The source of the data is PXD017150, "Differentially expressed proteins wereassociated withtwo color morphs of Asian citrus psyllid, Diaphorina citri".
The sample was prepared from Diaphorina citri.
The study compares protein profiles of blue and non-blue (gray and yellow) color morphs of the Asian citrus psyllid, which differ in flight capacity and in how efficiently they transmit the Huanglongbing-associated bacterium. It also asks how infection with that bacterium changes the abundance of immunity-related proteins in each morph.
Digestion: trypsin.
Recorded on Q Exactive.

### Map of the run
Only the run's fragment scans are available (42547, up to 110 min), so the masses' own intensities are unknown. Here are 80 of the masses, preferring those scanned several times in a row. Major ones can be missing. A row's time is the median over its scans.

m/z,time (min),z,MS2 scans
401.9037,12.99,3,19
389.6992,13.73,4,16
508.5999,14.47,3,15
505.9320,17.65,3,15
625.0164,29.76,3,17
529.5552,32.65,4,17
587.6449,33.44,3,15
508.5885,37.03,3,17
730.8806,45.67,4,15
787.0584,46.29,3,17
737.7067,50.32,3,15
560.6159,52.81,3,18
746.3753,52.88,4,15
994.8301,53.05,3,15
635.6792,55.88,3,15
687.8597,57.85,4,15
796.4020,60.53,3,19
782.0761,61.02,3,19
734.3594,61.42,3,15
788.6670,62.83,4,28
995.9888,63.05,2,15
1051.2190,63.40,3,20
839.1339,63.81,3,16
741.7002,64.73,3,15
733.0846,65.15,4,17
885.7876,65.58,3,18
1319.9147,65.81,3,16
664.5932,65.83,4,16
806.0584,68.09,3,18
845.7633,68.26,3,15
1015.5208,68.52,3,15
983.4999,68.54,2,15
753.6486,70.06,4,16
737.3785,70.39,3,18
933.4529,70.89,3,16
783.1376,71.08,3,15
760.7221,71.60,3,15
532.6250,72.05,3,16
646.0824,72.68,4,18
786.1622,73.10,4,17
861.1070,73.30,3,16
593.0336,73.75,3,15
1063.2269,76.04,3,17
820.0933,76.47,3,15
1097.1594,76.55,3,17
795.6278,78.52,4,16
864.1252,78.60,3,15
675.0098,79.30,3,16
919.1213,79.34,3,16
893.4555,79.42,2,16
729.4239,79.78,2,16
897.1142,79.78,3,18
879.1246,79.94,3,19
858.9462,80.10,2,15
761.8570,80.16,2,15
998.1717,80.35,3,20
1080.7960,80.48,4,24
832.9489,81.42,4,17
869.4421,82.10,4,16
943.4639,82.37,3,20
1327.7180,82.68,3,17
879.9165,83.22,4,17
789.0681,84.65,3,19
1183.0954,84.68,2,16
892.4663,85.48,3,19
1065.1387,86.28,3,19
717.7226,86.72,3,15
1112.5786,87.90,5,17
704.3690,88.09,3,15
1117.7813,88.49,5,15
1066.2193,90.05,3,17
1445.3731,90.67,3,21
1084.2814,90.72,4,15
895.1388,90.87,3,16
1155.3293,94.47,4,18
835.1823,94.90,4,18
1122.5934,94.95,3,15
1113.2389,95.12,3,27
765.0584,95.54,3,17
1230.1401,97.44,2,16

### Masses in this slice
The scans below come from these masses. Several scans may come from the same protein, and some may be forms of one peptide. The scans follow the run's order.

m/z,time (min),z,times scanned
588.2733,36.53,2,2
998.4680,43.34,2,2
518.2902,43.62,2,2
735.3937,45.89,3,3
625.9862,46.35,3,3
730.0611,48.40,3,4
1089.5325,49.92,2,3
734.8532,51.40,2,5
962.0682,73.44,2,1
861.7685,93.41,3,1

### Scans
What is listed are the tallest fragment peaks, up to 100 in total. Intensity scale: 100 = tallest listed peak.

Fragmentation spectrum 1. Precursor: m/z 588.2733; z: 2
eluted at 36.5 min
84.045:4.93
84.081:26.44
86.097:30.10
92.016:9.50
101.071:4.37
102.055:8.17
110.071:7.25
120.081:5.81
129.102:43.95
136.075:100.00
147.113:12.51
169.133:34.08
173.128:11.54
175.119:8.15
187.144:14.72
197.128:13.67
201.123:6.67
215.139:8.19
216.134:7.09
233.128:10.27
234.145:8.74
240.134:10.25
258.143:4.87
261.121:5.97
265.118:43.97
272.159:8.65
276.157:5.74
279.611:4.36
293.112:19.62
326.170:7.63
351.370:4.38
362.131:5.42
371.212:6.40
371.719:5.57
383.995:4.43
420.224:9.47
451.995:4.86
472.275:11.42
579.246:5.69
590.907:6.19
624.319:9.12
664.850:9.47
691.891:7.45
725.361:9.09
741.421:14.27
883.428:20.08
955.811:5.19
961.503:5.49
Candidate: YESATGFWSK (near certain)
From: Twitchin-like (LOC103512394, A0A1S4EFF8)
Ions assigned: {"147.113": "y1+", "234.145": "y2+", "420.224": "y3+", "624.319": "y5+", "725.361": "y6+", "883.428": "y8+", "293.112": "b2+", "129.102": "y1-H2O+", "216.134": "y2-H2O+", "362.131": "b3-H2O+", "265.118": "a2+", "84.045": "E-H2O immonium", "84.081": "K-NH3 immonium", "102.055": "E immonium", "120.081": "F immonium", "136.075": "Y immonium"}

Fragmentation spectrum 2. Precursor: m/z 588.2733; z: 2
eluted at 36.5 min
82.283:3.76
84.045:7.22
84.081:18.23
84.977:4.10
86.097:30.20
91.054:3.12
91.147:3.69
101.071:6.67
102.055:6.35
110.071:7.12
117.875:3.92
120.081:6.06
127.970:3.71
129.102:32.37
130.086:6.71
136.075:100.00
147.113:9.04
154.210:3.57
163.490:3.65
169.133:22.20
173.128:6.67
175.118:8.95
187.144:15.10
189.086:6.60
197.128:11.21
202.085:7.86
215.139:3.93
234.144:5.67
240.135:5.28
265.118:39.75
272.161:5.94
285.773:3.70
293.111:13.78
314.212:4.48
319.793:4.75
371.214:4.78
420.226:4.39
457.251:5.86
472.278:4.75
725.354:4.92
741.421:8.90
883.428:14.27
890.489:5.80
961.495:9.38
The same precursor as scan 1 and at about the same time. Recurring here: scan 1's b2+, y1+, y2+, y3+, y6+ and y8+.
Candidate: YESATGFWSK (near certain)
From: Twitchin-like (LOC103512394, A0A1S4EFF8)
Ions assigned: {"147.113": "y1+", "234.144": "y2+", "420.226": "y3+", "725.354": "y6+", "883.428": "y8+", "293.111": "b2+", "129.102": "y1-H2O+", "130.086": "y1-NH3+", "265.118": "a2+", "84.045": "E-H2O immonium", "84.081": "K-NH3 immonium", "102.055": "E immonium", "120.081": "F immonium", "136.075": "Y immonium"}

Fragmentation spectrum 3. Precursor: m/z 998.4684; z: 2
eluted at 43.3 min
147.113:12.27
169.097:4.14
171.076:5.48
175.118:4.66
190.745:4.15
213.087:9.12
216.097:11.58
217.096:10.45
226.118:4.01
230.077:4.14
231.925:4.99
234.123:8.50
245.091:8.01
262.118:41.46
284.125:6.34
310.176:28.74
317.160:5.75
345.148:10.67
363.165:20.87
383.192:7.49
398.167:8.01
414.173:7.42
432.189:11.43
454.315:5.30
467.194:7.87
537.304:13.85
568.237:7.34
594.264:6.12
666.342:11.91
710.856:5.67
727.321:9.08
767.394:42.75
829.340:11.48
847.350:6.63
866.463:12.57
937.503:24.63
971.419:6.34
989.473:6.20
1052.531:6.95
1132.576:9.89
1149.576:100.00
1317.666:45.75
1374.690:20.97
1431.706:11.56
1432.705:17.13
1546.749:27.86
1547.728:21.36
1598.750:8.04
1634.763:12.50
Candidate: FNTSN[Deamidated]GGPAPDAVTENIYK (very likely)
From: phosphoglucomutase (alpha-D-glucose-1,6-bisphosphate-dependent) (LOC103521979, A0A1S4EQF7)
Ions assigned: {"147.113": "y1+", "310.176": "y2+", "537.304": "y4+", "666.342": "y5+", "767.394": "y6+", "866.463": "y7+", "937.503": "y8+", "1052.531": "y9+", "1149.576": "y10+", "1317.666": "y12+", "1374.690": "y13+", "1431.706": "y14+", "1546.749": "y15+", "262.118": "b2+", "363.165": "b3+", "847.350": "b9+", "245.091": "b2-NH3+", "432.189": "b4-H2O+", "829.340": "b9-H2O+", "234.123": "a2+", "989.473": "precursor-H2O++", "169.097": "internal-PA", "213.087": "internal-PD", "216.097": "internal-NT", "226.118": "internal-GPA", "230.077": "internal-N[Deamidated]GG", "284.125": "internal-APD", "383.192": "internal-PDAV", "1432.705": "y14+ iso1"}

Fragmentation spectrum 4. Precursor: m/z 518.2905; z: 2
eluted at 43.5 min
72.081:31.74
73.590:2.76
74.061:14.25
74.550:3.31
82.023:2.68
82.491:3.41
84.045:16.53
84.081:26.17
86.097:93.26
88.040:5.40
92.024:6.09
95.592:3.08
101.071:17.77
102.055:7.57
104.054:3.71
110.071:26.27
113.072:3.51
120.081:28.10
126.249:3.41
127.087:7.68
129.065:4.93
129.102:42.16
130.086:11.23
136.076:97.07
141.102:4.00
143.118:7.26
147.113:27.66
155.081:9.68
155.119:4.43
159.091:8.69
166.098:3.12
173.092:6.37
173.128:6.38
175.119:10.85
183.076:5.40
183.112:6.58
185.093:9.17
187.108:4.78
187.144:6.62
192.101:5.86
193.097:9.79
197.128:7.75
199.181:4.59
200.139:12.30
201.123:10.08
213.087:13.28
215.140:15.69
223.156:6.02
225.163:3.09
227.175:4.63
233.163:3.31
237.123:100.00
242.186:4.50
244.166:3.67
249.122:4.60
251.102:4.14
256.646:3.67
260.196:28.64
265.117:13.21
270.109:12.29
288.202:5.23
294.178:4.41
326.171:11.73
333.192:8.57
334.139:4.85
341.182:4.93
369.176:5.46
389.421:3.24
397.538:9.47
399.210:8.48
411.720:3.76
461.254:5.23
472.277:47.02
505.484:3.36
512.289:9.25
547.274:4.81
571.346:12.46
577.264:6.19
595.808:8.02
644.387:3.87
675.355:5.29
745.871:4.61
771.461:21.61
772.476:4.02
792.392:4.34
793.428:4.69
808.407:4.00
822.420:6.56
Candidate: TYSIVPDLK (near certain)
From: phosphoglucomutase (alpha-D-glucose-1,6-bisphosphate-dependent) (LOC103521979, A0A1S4EQF7)
Ions assigned: {"147.113": "y1+", "260.196": "y2+", "472.277": "y4+", "571.346": "y5+", "771.461": "y7+", "265.117": "b2+", "129.102": "y1-H2O+", "130.086": "y1-NH3+", "242.186": "y2-H2O+", "334.139": "b3-H2O+", "74.061": "a1+", "237.123": "a2+", "173.128": "internal-SI-CO", "183.112": "internal-SI-H2O", "185.093": "internal-PD-CO", "197.128": "internal-VP", "201.123": "internal-SI", "213.087": "internal-PD", "251.102": "internal-YS", "326.171": "internal-PDL", "72.081": "V immonium", "84.081": "K-NH3 immonium", "86.097": "L/I immonium", "88.040": "D immonium", "136.076": "Y immonium"}

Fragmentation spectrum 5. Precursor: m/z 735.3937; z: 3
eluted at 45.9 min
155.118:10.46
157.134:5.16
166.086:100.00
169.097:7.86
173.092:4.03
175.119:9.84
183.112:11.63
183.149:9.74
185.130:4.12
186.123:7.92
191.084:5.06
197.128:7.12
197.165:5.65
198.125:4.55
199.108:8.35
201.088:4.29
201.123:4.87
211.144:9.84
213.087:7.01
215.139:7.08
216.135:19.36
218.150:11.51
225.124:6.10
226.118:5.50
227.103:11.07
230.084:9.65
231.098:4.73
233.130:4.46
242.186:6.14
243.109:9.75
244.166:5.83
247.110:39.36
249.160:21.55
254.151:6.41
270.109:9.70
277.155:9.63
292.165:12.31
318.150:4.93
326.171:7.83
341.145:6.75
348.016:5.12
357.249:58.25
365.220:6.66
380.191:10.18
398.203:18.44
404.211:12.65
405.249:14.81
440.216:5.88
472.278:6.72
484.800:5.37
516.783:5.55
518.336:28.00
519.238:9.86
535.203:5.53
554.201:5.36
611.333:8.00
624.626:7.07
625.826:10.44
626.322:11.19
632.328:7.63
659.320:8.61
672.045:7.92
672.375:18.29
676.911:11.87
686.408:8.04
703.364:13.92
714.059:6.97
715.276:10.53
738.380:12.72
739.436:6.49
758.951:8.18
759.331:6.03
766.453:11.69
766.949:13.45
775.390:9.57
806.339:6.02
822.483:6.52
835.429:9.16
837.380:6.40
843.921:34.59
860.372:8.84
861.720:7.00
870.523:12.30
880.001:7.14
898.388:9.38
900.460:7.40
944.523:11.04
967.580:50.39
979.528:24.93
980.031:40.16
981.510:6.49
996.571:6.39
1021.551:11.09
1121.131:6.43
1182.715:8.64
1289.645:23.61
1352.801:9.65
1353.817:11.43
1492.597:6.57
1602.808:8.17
Candidate: VM[Oxidation]AENQYGLSKPALTIDPIK (near certain)
From: Twitchin-like (LOC103512394, A0A1S4EFF8)
Ions assigned: {"357.249": "y3+", "472.278": "y4+", "686.408": "y6+", "870.523": "y8+", "967.580": "y9+", "1182.715": "y11+", "1352.801": "y13+", "676.911": "y13++", "822.483": "y15++", "979.528": "y18++", "247.110": "b2+", "318.150": "b3+", "242.186": "y2-H2O+", "183.112": "b2-CH4SO+", "254.151": "b3-CH4SO+", "659.320": "b12-NH3++", "1602.808": "b15-NH3+", "714.059": "precursor-CH4SO+++", "326.171": "internal-IDP", "980.031": "y18++ iso1"}

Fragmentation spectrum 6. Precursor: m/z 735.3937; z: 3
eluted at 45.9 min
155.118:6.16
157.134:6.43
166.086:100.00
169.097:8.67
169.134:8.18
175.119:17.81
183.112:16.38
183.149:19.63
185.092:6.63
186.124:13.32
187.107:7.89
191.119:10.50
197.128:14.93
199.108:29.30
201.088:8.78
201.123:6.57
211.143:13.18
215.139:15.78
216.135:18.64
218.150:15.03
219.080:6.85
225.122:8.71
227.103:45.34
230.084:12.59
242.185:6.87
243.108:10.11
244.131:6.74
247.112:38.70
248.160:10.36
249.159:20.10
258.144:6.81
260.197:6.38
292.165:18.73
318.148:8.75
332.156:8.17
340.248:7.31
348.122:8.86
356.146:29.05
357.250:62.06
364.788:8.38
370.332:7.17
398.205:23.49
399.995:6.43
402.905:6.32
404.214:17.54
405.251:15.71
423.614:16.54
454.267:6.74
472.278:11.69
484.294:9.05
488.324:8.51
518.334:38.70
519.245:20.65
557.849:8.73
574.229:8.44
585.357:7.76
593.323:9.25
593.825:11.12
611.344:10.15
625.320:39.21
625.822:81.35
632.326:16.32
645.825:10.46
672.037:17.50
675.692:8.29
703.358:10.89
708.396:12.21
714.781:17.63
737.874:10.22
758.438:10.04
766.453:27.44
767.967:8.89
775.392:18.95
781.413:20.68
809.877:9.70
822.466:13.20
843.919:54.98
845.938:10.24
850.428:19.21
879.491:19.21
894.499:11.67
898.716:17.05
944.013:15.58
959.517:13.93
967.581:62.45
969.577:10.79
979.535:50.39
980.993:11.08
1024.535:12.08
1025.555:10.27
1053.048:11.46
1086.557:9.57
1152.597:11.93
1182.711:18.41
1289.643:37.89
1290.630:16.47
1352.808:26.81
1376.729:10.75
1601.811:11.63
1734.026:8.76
Same precursor as scan 5 and at about the same time. Recurring here: that scan's b3+, y3+, y4+, y9+, y11+, y13+, y15++ and y18++.
Candidate: VM[Oxidation]AENQYGLSKPALTIDPIK (near certain)
From: Twitchin-like (LOC103512394, A0A1S4EFF8)
Ions assigned: {"260.197": "y2+", "357.250": "y3+", "472.278": "y4+", "585.357": "y5+", "967.581": "y9+", "484.294": "y9++", "1182.711": "y11+", "1352.808": "y13+", "758.438": "y14++", "822.466": "y15++", "879.491": "y16++", "944.013": "y17++", "979.535": "y18++", "1053.048": "y19++", "247.112": "b2+", "318.148": "b3+", "242.185": "y2-H2O+", "454.267": "y4-H2O+", "183.112": "b2-CH4SO+", "1601.811": "b15-H2O+", "258.144": "internal-GLS", "348.122": "internal-M[Oxidation]AE", "611.344": "internal-PALTID"}

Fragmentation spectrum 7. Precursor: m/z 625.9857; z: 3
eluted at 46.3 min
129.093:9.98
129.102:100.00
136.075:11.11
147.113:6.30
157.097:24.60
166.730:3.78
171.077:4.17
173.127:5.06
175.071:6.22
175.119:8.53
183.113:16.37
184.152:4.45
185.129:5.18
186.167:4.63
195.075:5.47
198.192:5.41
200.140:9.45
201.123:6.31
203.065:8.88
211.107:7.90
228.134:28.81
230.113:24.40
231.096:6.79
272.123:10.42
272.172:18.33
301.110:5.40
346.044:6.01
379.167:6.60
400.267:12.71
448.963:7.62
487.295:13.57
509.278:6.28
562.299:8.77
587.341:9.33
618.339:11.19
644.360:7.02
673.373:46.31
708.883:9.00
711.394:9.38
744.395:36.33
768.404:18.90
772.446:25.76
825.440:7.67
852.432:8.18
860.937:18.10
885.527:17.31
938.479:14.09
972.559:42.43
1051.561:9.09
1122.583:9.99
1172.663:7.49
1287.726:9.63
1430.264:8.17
Candidate: GVDSTEDSISLVWSKPR (near certain)
From: Twitchin-like (LOC103512394, A0A1S4EFF8)
Ions assigned: {"175.119": "y1+", "272.172": "y2+", "400.267": "y3+", "487.295": "y4+", "673.373": "y5+", "772.446": "y6+", "885.527": "y7+", "972.559": "y8+", "1172.663": "y10+", "1287.726": "y11+", "644.360": "y11++", "708.883": "y12++", "157.097": "b2+", "272.123": "b3+", "129.102": "a2+", "938.479": "precursor++", "173.127": "internal-SI-CO", "175.071": "internal-DS-CO", "183.113": "internal-SI-H2O", "201.123": "internal-SI", "203.065": "internal-DS", "231.096": "internal-TE"}

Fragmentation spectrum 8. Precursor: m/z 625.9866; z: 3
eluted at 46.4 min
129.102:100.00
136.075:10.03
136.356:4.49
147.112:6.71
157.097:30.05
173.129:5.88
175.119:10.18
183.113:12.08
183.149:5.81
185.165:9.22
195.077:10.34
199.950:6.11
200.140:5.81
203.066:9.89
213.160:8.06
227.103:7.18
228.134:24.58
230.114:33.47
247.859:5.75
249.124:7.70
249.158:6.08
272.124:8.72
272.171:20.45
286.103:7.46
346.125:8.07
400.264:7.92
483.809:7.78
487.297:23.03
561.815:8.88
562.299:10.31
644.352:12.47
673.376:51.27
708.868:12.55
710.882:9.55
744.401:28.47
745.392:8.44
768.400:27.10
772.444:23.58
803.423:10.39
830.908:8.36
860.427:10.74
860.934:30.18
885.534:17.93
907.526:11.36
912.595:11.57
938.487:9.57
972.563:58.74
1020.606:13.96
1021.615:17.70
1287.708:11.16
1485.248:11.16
The same precursor as scan 7 and at about the same time. Shared peaks include that scan's y4+, y5+, y6+, y7+, y8+, y11+, y11++ and y12++.
Candidate: GVDSTEDSISLVWSKPR (near certain)
From: Twitchin-like (LOC103512394, A0A1S4EFF8)
Ions assigned: {"175.119": "y1+", "272.171": "y2+", "400.264": "y3+", "487.297": "y4+", "673.376": "y5+", "772.444": "y6+", "885.534": "y7+", "972.563": "y8+", "1287.708": "y11+", "644.352": "y11++", "708.868": "y12++", "860.427": "y15++", "157.097": "b2+", "272.124": "b3+", "129.102": "a2+", "185.165": "internal-LV-CO", "203.066": "internal-DS", "213.160": "internal-LV", "346.125": "internal-TED"}

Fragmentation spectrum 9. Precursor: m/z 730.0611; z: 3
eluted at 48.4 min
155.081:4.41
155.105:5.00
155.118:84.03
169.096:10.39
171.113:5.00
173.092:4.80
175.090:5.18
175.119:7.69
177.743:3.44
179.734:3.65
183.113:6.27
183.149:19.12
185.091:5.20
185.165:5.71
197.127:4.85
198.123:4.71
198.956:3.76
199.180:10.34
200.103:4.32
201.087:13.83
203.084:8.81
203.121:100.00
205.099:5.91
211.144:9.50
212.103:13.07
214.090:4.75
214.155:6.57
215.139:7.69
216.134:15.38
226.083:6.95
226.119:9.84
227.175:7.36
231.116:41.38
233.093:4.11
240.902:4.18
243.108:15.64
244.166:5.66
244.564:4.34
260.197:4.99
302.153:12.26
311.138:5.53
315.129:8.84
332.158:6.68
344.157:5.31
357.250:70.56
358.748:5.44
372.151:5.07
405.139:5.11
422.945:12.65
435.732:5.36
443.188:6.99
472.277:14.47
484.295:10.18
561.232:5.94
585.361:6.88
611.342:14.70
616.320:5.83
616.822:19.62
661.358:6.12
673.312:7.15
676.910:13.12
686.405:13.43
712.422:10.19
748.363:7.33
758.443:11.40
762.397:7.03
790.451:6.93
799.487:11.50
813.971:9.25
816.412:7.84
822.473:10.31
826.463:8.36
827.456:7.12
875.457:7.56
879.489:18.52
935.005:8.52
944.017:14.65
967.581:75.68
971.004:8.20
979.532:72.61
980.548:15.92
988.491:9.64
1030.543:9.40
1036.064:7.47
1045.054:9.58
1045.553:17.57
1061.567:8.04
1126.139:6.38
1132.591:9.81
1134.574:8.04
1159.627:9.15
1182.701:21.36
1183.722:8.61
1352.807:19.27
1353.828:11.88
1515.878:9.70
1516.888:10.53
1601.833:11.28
Against scan 5, the neutral mass is about 16.00 Da lighter. Recurring here: that scan's y4+, y6+, y9+, y11+, y13+, y13++, y15++ and y18++. Moved by the same mass: that scan's b2+ to 231.116, b3+ to 302.153.
Candidate: VMAENQYGLSKPALTIDPIK (near certain)
From: Twitchin-like (LOC103512394, A0A1S4EFF8)
Ions assigned: {"260.197": "y2+", "357.250": "y3+", "472.277": "y4+", "585.361": "y5+", "686.405": "y6+", "799.487": "y7+", "967.581": "y9+", "484.295": "y9++", "1182.701": "y11+", "1352.807": "y13+", "676.910": "y13++", "1515.878": "y14+", "758.443": "y14++", "822.473": "y15++", "879.489": "y16++", "944.017": "y17++", "979.532": "y18++", "1045.054": "y19++", "231.116": "b2+", "302.153": "b3+", "935.005": "y17-H2O++", "203.121": "a2+", "169.096": "internal-PA", "171.113": "internal-GL", "173.092": "internal-AE-CO", "175.090": "internal-MA-CO", "183.149": "internal-PI-CO", "197.127": "internal-LT-H2O", "198.123": "internal-SK-H2O", "201.087": "internal-AE", "203.084": "internal-MA", "211.144": "internal-PI", "215.139": "internal-LT", "216.134": "internal-SK", "243.108": "internal-NQ", "315.129": "internal-AEN", "372.151": "internal-ENQ", "443.188": "internal-AENQ", "611.342": "internal-PALTID", "1045.553": "y19++ iso1", "1516.888": "y14+ iso1"}

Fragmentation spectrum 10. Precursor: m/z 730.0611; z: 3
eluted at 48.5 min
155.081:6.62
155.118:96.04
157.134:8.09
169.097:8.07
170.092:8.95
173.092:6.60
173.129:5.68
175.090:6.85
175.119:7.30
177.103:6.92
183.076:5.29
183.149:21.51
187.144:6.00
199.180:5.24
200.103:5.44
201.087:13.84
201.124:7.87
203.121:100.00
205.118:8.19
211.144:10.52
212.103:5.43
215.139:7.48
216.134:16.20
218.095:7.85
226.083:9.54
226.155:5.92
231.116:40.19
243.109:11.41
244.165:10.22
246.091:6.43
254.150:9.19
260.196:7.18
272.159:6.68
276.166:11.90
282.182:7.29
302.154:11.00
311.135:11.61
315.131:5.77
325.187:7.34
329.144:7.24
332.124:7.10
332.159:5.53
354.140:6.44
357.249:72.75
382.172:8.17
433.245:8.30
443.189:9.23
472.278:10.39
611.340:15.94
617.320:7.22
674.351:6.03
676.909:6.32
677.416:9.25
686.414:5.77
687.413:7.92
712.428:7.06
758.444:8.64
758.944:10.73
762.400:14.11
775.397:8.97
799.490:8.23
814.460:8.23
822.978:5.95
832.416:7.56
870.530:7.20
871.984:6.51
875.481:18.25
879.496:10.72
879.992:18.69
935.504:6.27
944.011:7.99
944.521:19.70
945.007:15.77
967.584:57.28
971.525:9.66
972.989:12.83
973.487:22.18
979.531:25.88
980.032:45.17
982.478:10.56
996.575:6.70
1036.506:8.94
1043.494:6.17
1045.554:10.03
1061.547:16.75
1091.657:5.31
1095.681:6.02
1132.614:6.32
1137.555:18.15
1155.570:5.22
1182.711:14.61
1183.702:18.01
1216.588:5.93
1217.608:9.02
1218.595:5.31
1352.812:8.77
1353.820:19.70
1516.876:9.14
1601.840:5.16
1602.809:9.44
The same precursor as scan 9 and at about the same time. The peaks in common include that scan's y9+, y11+, y13+, y13++, y14++, y16++, y17++ and y18++.
Candidate: VMAENQYGLSKPALTIDPIK (near certain)
From: Twitchin-like (LOC103512394, A0A1S4EFF8)
Ions assigned: {"260.196": "y2+", "357.249": "y3+", "472.278": "y4+", "686.414": "y6+", "799.490": "y7+", "870.530": "y8+", "967.584": "y9+", "1095.681": "y10+", "1182.711": "y11+", "1352.812": "y13+", "676.909": "y13++", "758.444": "y14++", "879.496": "y16++", "944.011": "y17++", "979.531": "y18++", "231.116": "b2+", "302.154": "b3+", "935.504": "y17-NH3++", "203.121": "a2+", "282.182": "internal-PAL", "315.131": "internal-AEN", "443.189": "internal-AENQ", "611.340": "internal-PALTID", "677.416": "y13++ iso1", "758.944": "y14++ iso1", "879.992": "y16++ iso1", "980.032": "y18++ iso1"}

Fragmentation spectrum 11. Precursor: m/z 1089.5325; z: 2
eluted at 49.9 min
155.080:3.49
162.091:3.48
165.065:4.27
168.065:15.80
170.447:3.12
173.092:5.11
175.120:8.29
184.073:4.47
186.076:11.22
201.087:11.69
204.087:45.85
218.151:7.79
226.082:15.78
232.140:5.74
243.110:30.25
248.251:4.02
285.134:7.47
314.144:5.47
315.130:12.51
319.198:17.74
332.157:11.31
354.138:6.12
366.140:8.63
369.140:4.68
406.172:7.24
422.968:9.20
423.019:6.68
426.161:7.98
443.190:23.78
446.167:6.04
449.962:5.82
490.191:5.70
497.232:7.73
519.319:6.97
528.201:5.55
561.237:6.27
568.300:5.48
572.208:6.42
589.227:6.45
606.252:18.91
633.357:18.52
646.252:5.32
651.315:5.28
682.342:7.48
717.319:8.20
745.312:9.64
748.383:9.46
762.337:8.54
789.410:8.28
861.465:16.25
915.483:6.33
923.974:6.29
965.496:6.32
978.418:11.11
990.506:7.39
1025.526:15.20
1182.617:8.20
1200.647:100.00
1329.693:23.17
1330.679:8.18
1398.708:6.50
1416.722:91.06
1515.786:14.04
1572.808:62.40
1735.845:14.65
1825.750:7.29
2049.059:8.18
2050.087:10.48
Candidate: AENQYGVSEPLELDNSITAK (near certain)
From: Twitchin-like (LOC103512394, A0A1S4EFF8)
Ions assigned: {"218.151": "y2+", "319.198": "y3+", "519.319": "y5+", "633.357": "y6+", "748.383": "y7+", "861.465": "y8+", "990.506": "y9+", "1200.647": "y11+", "1329.693": "y12+", "1416.722": "y13+", "1515.786": "y14+", "1572.808": "y15+", "201.087": "b2+", "315.130": "b3+", "443.190": "b4+", "606.252": "b5+", "762.337": "b7+", "978.418": "b9+", "1398.708": "y13-H2O+", "426.161": "b4-NH3+", "589.227": "b5-NH3+", "646.252": "b6-NH3+", "745.312": "b7-NH3+", "173.092": "a2+", "243.110": "internal-NQ", "406.172": "internal-NQY", "568.300": "internal-PLELD", "682.342": "internal-PLELDN"}

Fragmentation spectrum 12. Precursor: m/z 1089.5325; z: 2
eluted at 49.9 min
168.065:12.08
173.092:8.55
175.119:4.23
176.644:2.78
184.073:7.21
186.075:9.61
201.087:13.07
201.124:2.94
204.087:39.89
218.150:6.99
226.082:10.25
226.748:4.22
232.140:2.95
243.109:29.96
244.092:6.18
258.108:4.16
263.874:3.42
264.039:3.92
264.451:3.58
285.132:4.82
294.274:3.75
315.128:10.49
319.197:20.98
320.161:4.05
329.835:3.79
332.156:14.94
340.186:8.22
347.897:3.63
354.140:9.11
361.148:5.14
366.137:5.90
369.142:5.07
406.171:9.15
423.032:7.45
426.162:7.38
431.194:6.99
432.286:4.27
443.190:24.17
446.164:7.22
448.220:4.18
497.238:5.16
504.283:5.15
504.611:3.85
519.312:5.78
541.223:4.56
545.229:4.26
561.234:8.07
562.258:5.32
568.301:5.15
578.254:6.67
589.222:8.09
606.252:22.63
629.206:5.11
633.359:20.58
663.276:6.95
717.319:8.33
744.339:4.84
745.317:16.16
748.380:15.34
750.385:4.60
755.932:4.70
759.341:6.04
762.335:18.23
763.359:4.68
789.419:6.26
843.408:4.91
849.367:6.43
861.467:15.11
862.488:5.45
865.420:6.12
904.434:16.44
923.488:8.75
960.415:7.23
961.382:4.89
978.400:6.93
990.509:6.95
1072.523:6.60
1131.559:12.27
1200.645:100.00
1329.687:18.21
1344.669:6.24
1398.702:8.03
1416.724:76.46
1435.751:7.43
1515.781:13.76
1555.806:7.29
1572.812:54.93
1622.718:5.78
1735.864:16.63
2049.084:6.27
Same precursor as scan 11 and at about the same time. Recurring here: scan 11's y7+, y8+, y9+, y11+, y12+, y13+, y14+ and y15+.
Candidate: AENQYGVSEPLELDNSITAK (near certain)
From: Twitchin-like (LOC103512394, A0A1S4EFF8)
Ions assigned: {"218.150": "y2+", "319.197": "y3+", "432.286": "y4+", "519.312": "y5+", "633.359": "y6+", "748.380": "y7+", "861.467": "y8+", "990.509": "y9+", "1200.645": "y11+", "1329.687": "y12+", "1416.724": "y13+", "1515.781": "y14+", "1572.812": "y15+", "1735.864": "y16+", "201.087": "b2+", "315.128": "b3+", "443.190": "b4+", "606.252": "b5+", "663.276": "b6+", "762.335": "b7+", "849.367": "b8+", "978.400": "b9+", "201.124": "y2-NH3+", "1398.702": "y13-H2O+", "1555.806": "y15-NH3+", "426.162": "b4-NH3+", "589.222": "b5-NH3+", "744.339": "b7-H2O+", "745.317": "b7-NH3+", "960.415": "b9-H2O+", "961.382": "b9-NH3+", "173.092": "a2+", "578.254": "a5+", "226.082": "internal-EN-H2O", "243.109": "internal-NQ", "244.092": "internal-EN", "320.161": "internal-YGV", "340.186": "internal-EPL", "406.171": "internal-NQY", "448.220": "internal-QYGV"}

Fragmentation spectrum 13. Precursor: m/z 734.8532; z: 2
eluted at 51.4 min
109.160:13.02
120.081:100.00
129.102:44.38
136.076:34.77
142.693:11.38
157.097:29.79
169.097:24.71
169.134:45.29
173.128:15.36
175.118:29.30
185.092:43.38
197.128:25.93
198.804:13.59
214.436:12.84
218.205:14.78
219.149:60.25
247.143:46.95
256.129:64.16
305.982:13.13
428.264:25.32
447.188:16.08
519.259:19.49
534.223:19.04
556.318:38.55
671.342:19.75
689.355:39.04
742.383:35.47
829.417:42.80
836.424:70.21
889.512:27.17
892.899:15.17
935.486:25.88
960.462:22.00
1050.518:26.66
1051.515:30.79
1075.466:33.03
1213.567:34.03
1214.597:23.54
Candidate: SPAYDVFGLETNR (very likely)
From: Twitchin-like (LOC103512394, A0A1S4EFF8)
Ions assigned: {"175.118": "y1+", "519.259": "y4+", "689.355": "y6+", "836.424": "y7+", "935.486": "y8+", "1050.518": "y9+", "1213.567": "y10+", "185.092": "b2+", "256.129": "b3+", "534.223": "b5+", "671.342": "y6-H2O+", "157.097": "a2+", "169.097": "internal-PA", "219.149": "internal-VF-CO", "247.143": "internal-VF", "447.188": "internal-PAYD", "120.081": "F immonium", "136.076": "Y immonium", "1051.515": "y9+ iso1"}

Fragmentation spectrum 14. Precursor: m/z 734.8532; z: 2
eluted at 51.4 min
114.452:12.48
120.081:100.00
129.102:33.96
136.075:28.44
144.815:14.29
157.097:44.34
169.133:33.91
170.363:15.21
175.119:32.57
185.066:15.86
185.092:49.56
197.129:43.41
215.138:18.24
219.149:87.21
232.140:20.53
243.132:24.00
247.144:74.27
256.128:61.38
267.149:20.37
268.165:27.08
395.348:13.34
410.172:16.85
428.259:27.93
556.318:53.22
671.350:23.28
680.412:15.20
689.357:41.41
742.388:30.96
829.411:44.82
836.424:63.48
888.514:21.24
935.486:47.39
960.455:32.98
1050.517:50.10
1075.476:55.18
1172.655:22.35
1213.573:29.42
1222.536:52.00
Same precursor as scan 13 and at about the same time. The peaks in common include that scan's b2+, b3+, y1+, y6+, y7+, y8+, y9+ and y10+.
Candidate: SPAYDVFGLETNR (very likely)
From: Twitchin-like (LOC103512394, A0A1S4EFF8)
Ions assigned: {"175.119": "y1+", "689.357": "y6+", "836.424": "y7+", "935.486": "y8+", "1050.517": "y9+", "1213.573": "y10+", "185.092": "b2+", "256.128": "b3+", "671.350": "y6-H2O+", "157.097": "a2+", "215.138": "internal-LE-CO", "219.149": "internal-VF-CO", "243.132": "internal-LE", "247.144": "internal-VF", "120.081": "F immonium", "136.075": "Y immonium"}

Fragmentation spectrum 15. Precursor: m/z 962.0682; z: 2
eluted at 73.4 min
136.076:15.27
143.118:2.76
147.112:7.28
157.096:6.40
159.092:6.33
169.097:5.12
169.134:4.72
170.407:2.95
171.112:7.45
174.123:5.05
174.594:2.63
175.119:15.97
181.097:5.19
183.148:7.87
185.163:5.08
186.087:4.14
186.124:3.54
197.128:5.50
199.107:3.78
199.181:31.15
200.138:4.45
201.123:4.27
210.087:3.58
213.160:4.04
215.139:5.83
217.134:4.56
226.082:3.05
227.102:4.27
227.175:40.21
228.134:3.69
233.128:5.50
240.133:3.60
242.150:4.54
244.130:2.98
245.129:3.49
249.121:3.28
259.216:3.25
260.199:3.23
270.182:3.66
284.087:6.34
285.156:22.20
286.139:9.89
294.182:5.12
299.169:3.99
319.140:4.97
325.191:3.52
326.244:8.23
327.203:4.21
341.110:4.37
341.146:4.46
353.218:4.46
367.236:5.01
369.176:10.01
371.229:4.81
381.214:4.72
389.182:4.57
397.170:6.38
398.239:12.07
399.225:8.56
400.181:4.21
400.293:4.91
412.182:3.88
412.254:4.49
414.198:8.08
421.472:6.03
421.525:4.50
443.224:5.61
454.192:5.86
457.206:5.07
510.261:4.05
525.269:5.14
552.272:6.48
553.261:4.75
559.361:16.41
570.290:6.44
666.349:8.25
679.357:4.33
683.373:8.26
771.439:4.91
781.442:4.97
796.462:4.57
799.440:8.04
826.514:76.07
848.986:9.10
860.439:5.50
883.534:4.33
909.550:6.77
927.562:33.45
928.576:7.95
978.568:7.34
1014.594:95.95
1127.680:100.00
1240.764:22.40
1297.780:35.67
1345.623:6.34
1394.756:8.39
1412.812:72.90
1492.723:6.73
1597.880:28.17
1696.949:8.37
Candidate: LIVGQN[Deamidated]GILSTPAVSALIR (near certain)
From: phosphoglucomutase (alpha-D-glucose-1,6-bisphosphate-dependent) (LOC103521979, A0A1S4EQF7)
Ions assigned: {"175.119": "y1+", "559.361": "y5+", "826.514": "y8+", "927.562": "y9+", "1014.594": "y10+", "1127.680": "y11+", "1240.764": "y12+", "1297.780": "y13+", "1412.812": "y14+", "1597.880": "y16+", "1696.949": "y17+", "848.986": "y17++", "227.175": "b2+", "326.244": "b3+", "683.373": "b7+", "796.462": "b8+", "909.550": "b9+", "666.349": "b7-NH3+", "978.568": "b10-H2O+", "199.181": "a2+", "143.118": "internal-GI-CO", "157.096": "internal-VG", "169.097": "internal-PA", "171.112": "internal-GI", "181.097": "internal-TP-H2O", "185.163": "internal-IV-CO", "186.087": "internal-GQ", "199.107": "internal-TP", "201.123": "internal-LS", "213.160": "internal-IV", "270.182": "internal-IVG", "285.156": "internal-VGQ", "286.139": "internal-N[Deamidated]GI", "371.229": "internal-GILS", "398.239": "internal-IVGQ", "399.225": "internal-N[Deamidated]GIL", "400.181": "internal-VGQN[Deamidated]", "414.198": "internal-QN[Deamidated]GI"}

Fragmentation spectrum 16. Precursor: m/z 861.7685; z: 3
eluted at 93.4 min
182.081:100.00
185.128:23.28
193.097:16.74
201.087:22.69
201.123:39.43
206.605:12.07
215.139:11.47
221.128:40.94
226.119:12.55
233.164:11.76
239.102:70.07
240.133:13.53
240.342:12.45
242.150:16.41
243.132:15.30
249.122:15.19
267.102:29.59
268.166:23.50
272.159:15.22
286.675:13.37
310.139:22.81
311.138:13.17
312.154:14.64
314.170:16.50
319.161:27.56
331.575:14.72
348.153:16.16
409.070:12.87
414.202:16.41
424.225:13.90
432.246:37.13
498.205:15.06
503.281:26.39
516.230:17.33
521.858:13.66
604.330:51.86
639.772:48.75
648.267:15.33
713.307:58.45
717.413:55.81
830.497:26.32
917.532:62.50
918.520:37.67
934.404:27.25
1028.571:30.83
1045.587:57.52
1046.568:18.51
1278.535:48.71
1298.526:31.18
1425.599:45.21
Candidate: TFQQEHYTENFIQSILTALGDK (very likely)
From: phosphoglucomutase (alpha-D-glucose-1,6-bisphosphate-dependent) (LOC103521979, A0A1S4EQF7)
Ions assigned: {"319.161": "y3+", "432.246": "y4+", "503.281": "y5+", "604.330": "y6+", "717.413": "y7+", "830.497": "y8+", "917.532": "y9+", "1045.587": "y10+", "249.122": "b2+", "934.404": "b7+", "1278.535": "b10+", "639.772": "b10++", "1425.599": "b11+", "713.307": "b11++", "221.128": "a2+", "185.128": "internal-AL", "201.123": "internal-SI", "215.139": "internal-LT", "242.150": "internal-IQ"}

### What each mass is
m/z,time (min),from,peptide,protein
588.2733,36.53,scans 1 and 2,YESATGFWSK,Twitchin-like (A0A1S4EFF8)
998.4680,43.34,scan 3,FNTSN[Deamidated]GGPAPDAVTENIYK,"phosphoglucomutase (alpha-D-glucose-1,6-bisphosphate-dependent) (A0A1S4EQF7)"
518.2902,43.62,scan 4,TYSIVPDLK,"phosphoglucomutase (alpha-D-glucose-1,6-bisphosphate-dependent) (A0A1S4EQF7)"
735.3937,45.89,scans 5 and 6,VM[Oxidation]AENQYGLSKPALTIDPIK,Twitchin-like (A0A1S4EFF8)
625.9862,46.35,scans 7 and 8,GVDSTEDSISLVWSKPR,Twitchin-like (A0A1S4EFF8)
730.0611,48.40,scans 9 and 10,VMAENQYGLSKPALTIDPIK,Twitchin-like (A0A1S4EFF8)
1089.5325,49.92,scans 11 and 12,AENQYGVSEPLELDNSITAK,Twitchin-like (A0A1S4EFF8)
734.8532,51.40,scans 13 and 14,SPAYDVFGLETNR,Twitchin-like (A0A1S4EFF8)
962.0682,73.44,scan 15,LIVGQN[Deamidated]GILSTPAVSALIR,"phosphoglucomutase (alpha-D-glucose-1,6-bisphosphate-dependent) (A0A1S4EQF7)"
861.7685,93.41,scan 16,TFQQEHYTENFIQSILTALGDK,"phosphoglucomutase (alpha-D-glucose-1,6-bisphosphate-dependent) (A0A1S4EQF7)"

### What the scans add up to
- Scans 1, 2, 5, 6, 7, 8, 9, 10, 11, 12, 13 and 14: 5 peptides of Twitchin-like (LOC103512394, A0A1S4EFF8). These scans cover residues 969-988, 1004-1020, 1233-1242, 1249-1261 and 1269-1288 of its 1368 residues.
- Scans 3, 4, 15 and 16: 4 peptides of phosphoglucomutase (alpha-D-glucose-1,6-bisphosphate-dependent) (LOC103521979, A0A1S4EQF7). These scans cover residues 6-27, 62-80, 107-125 and 132-140 of its 570 residues.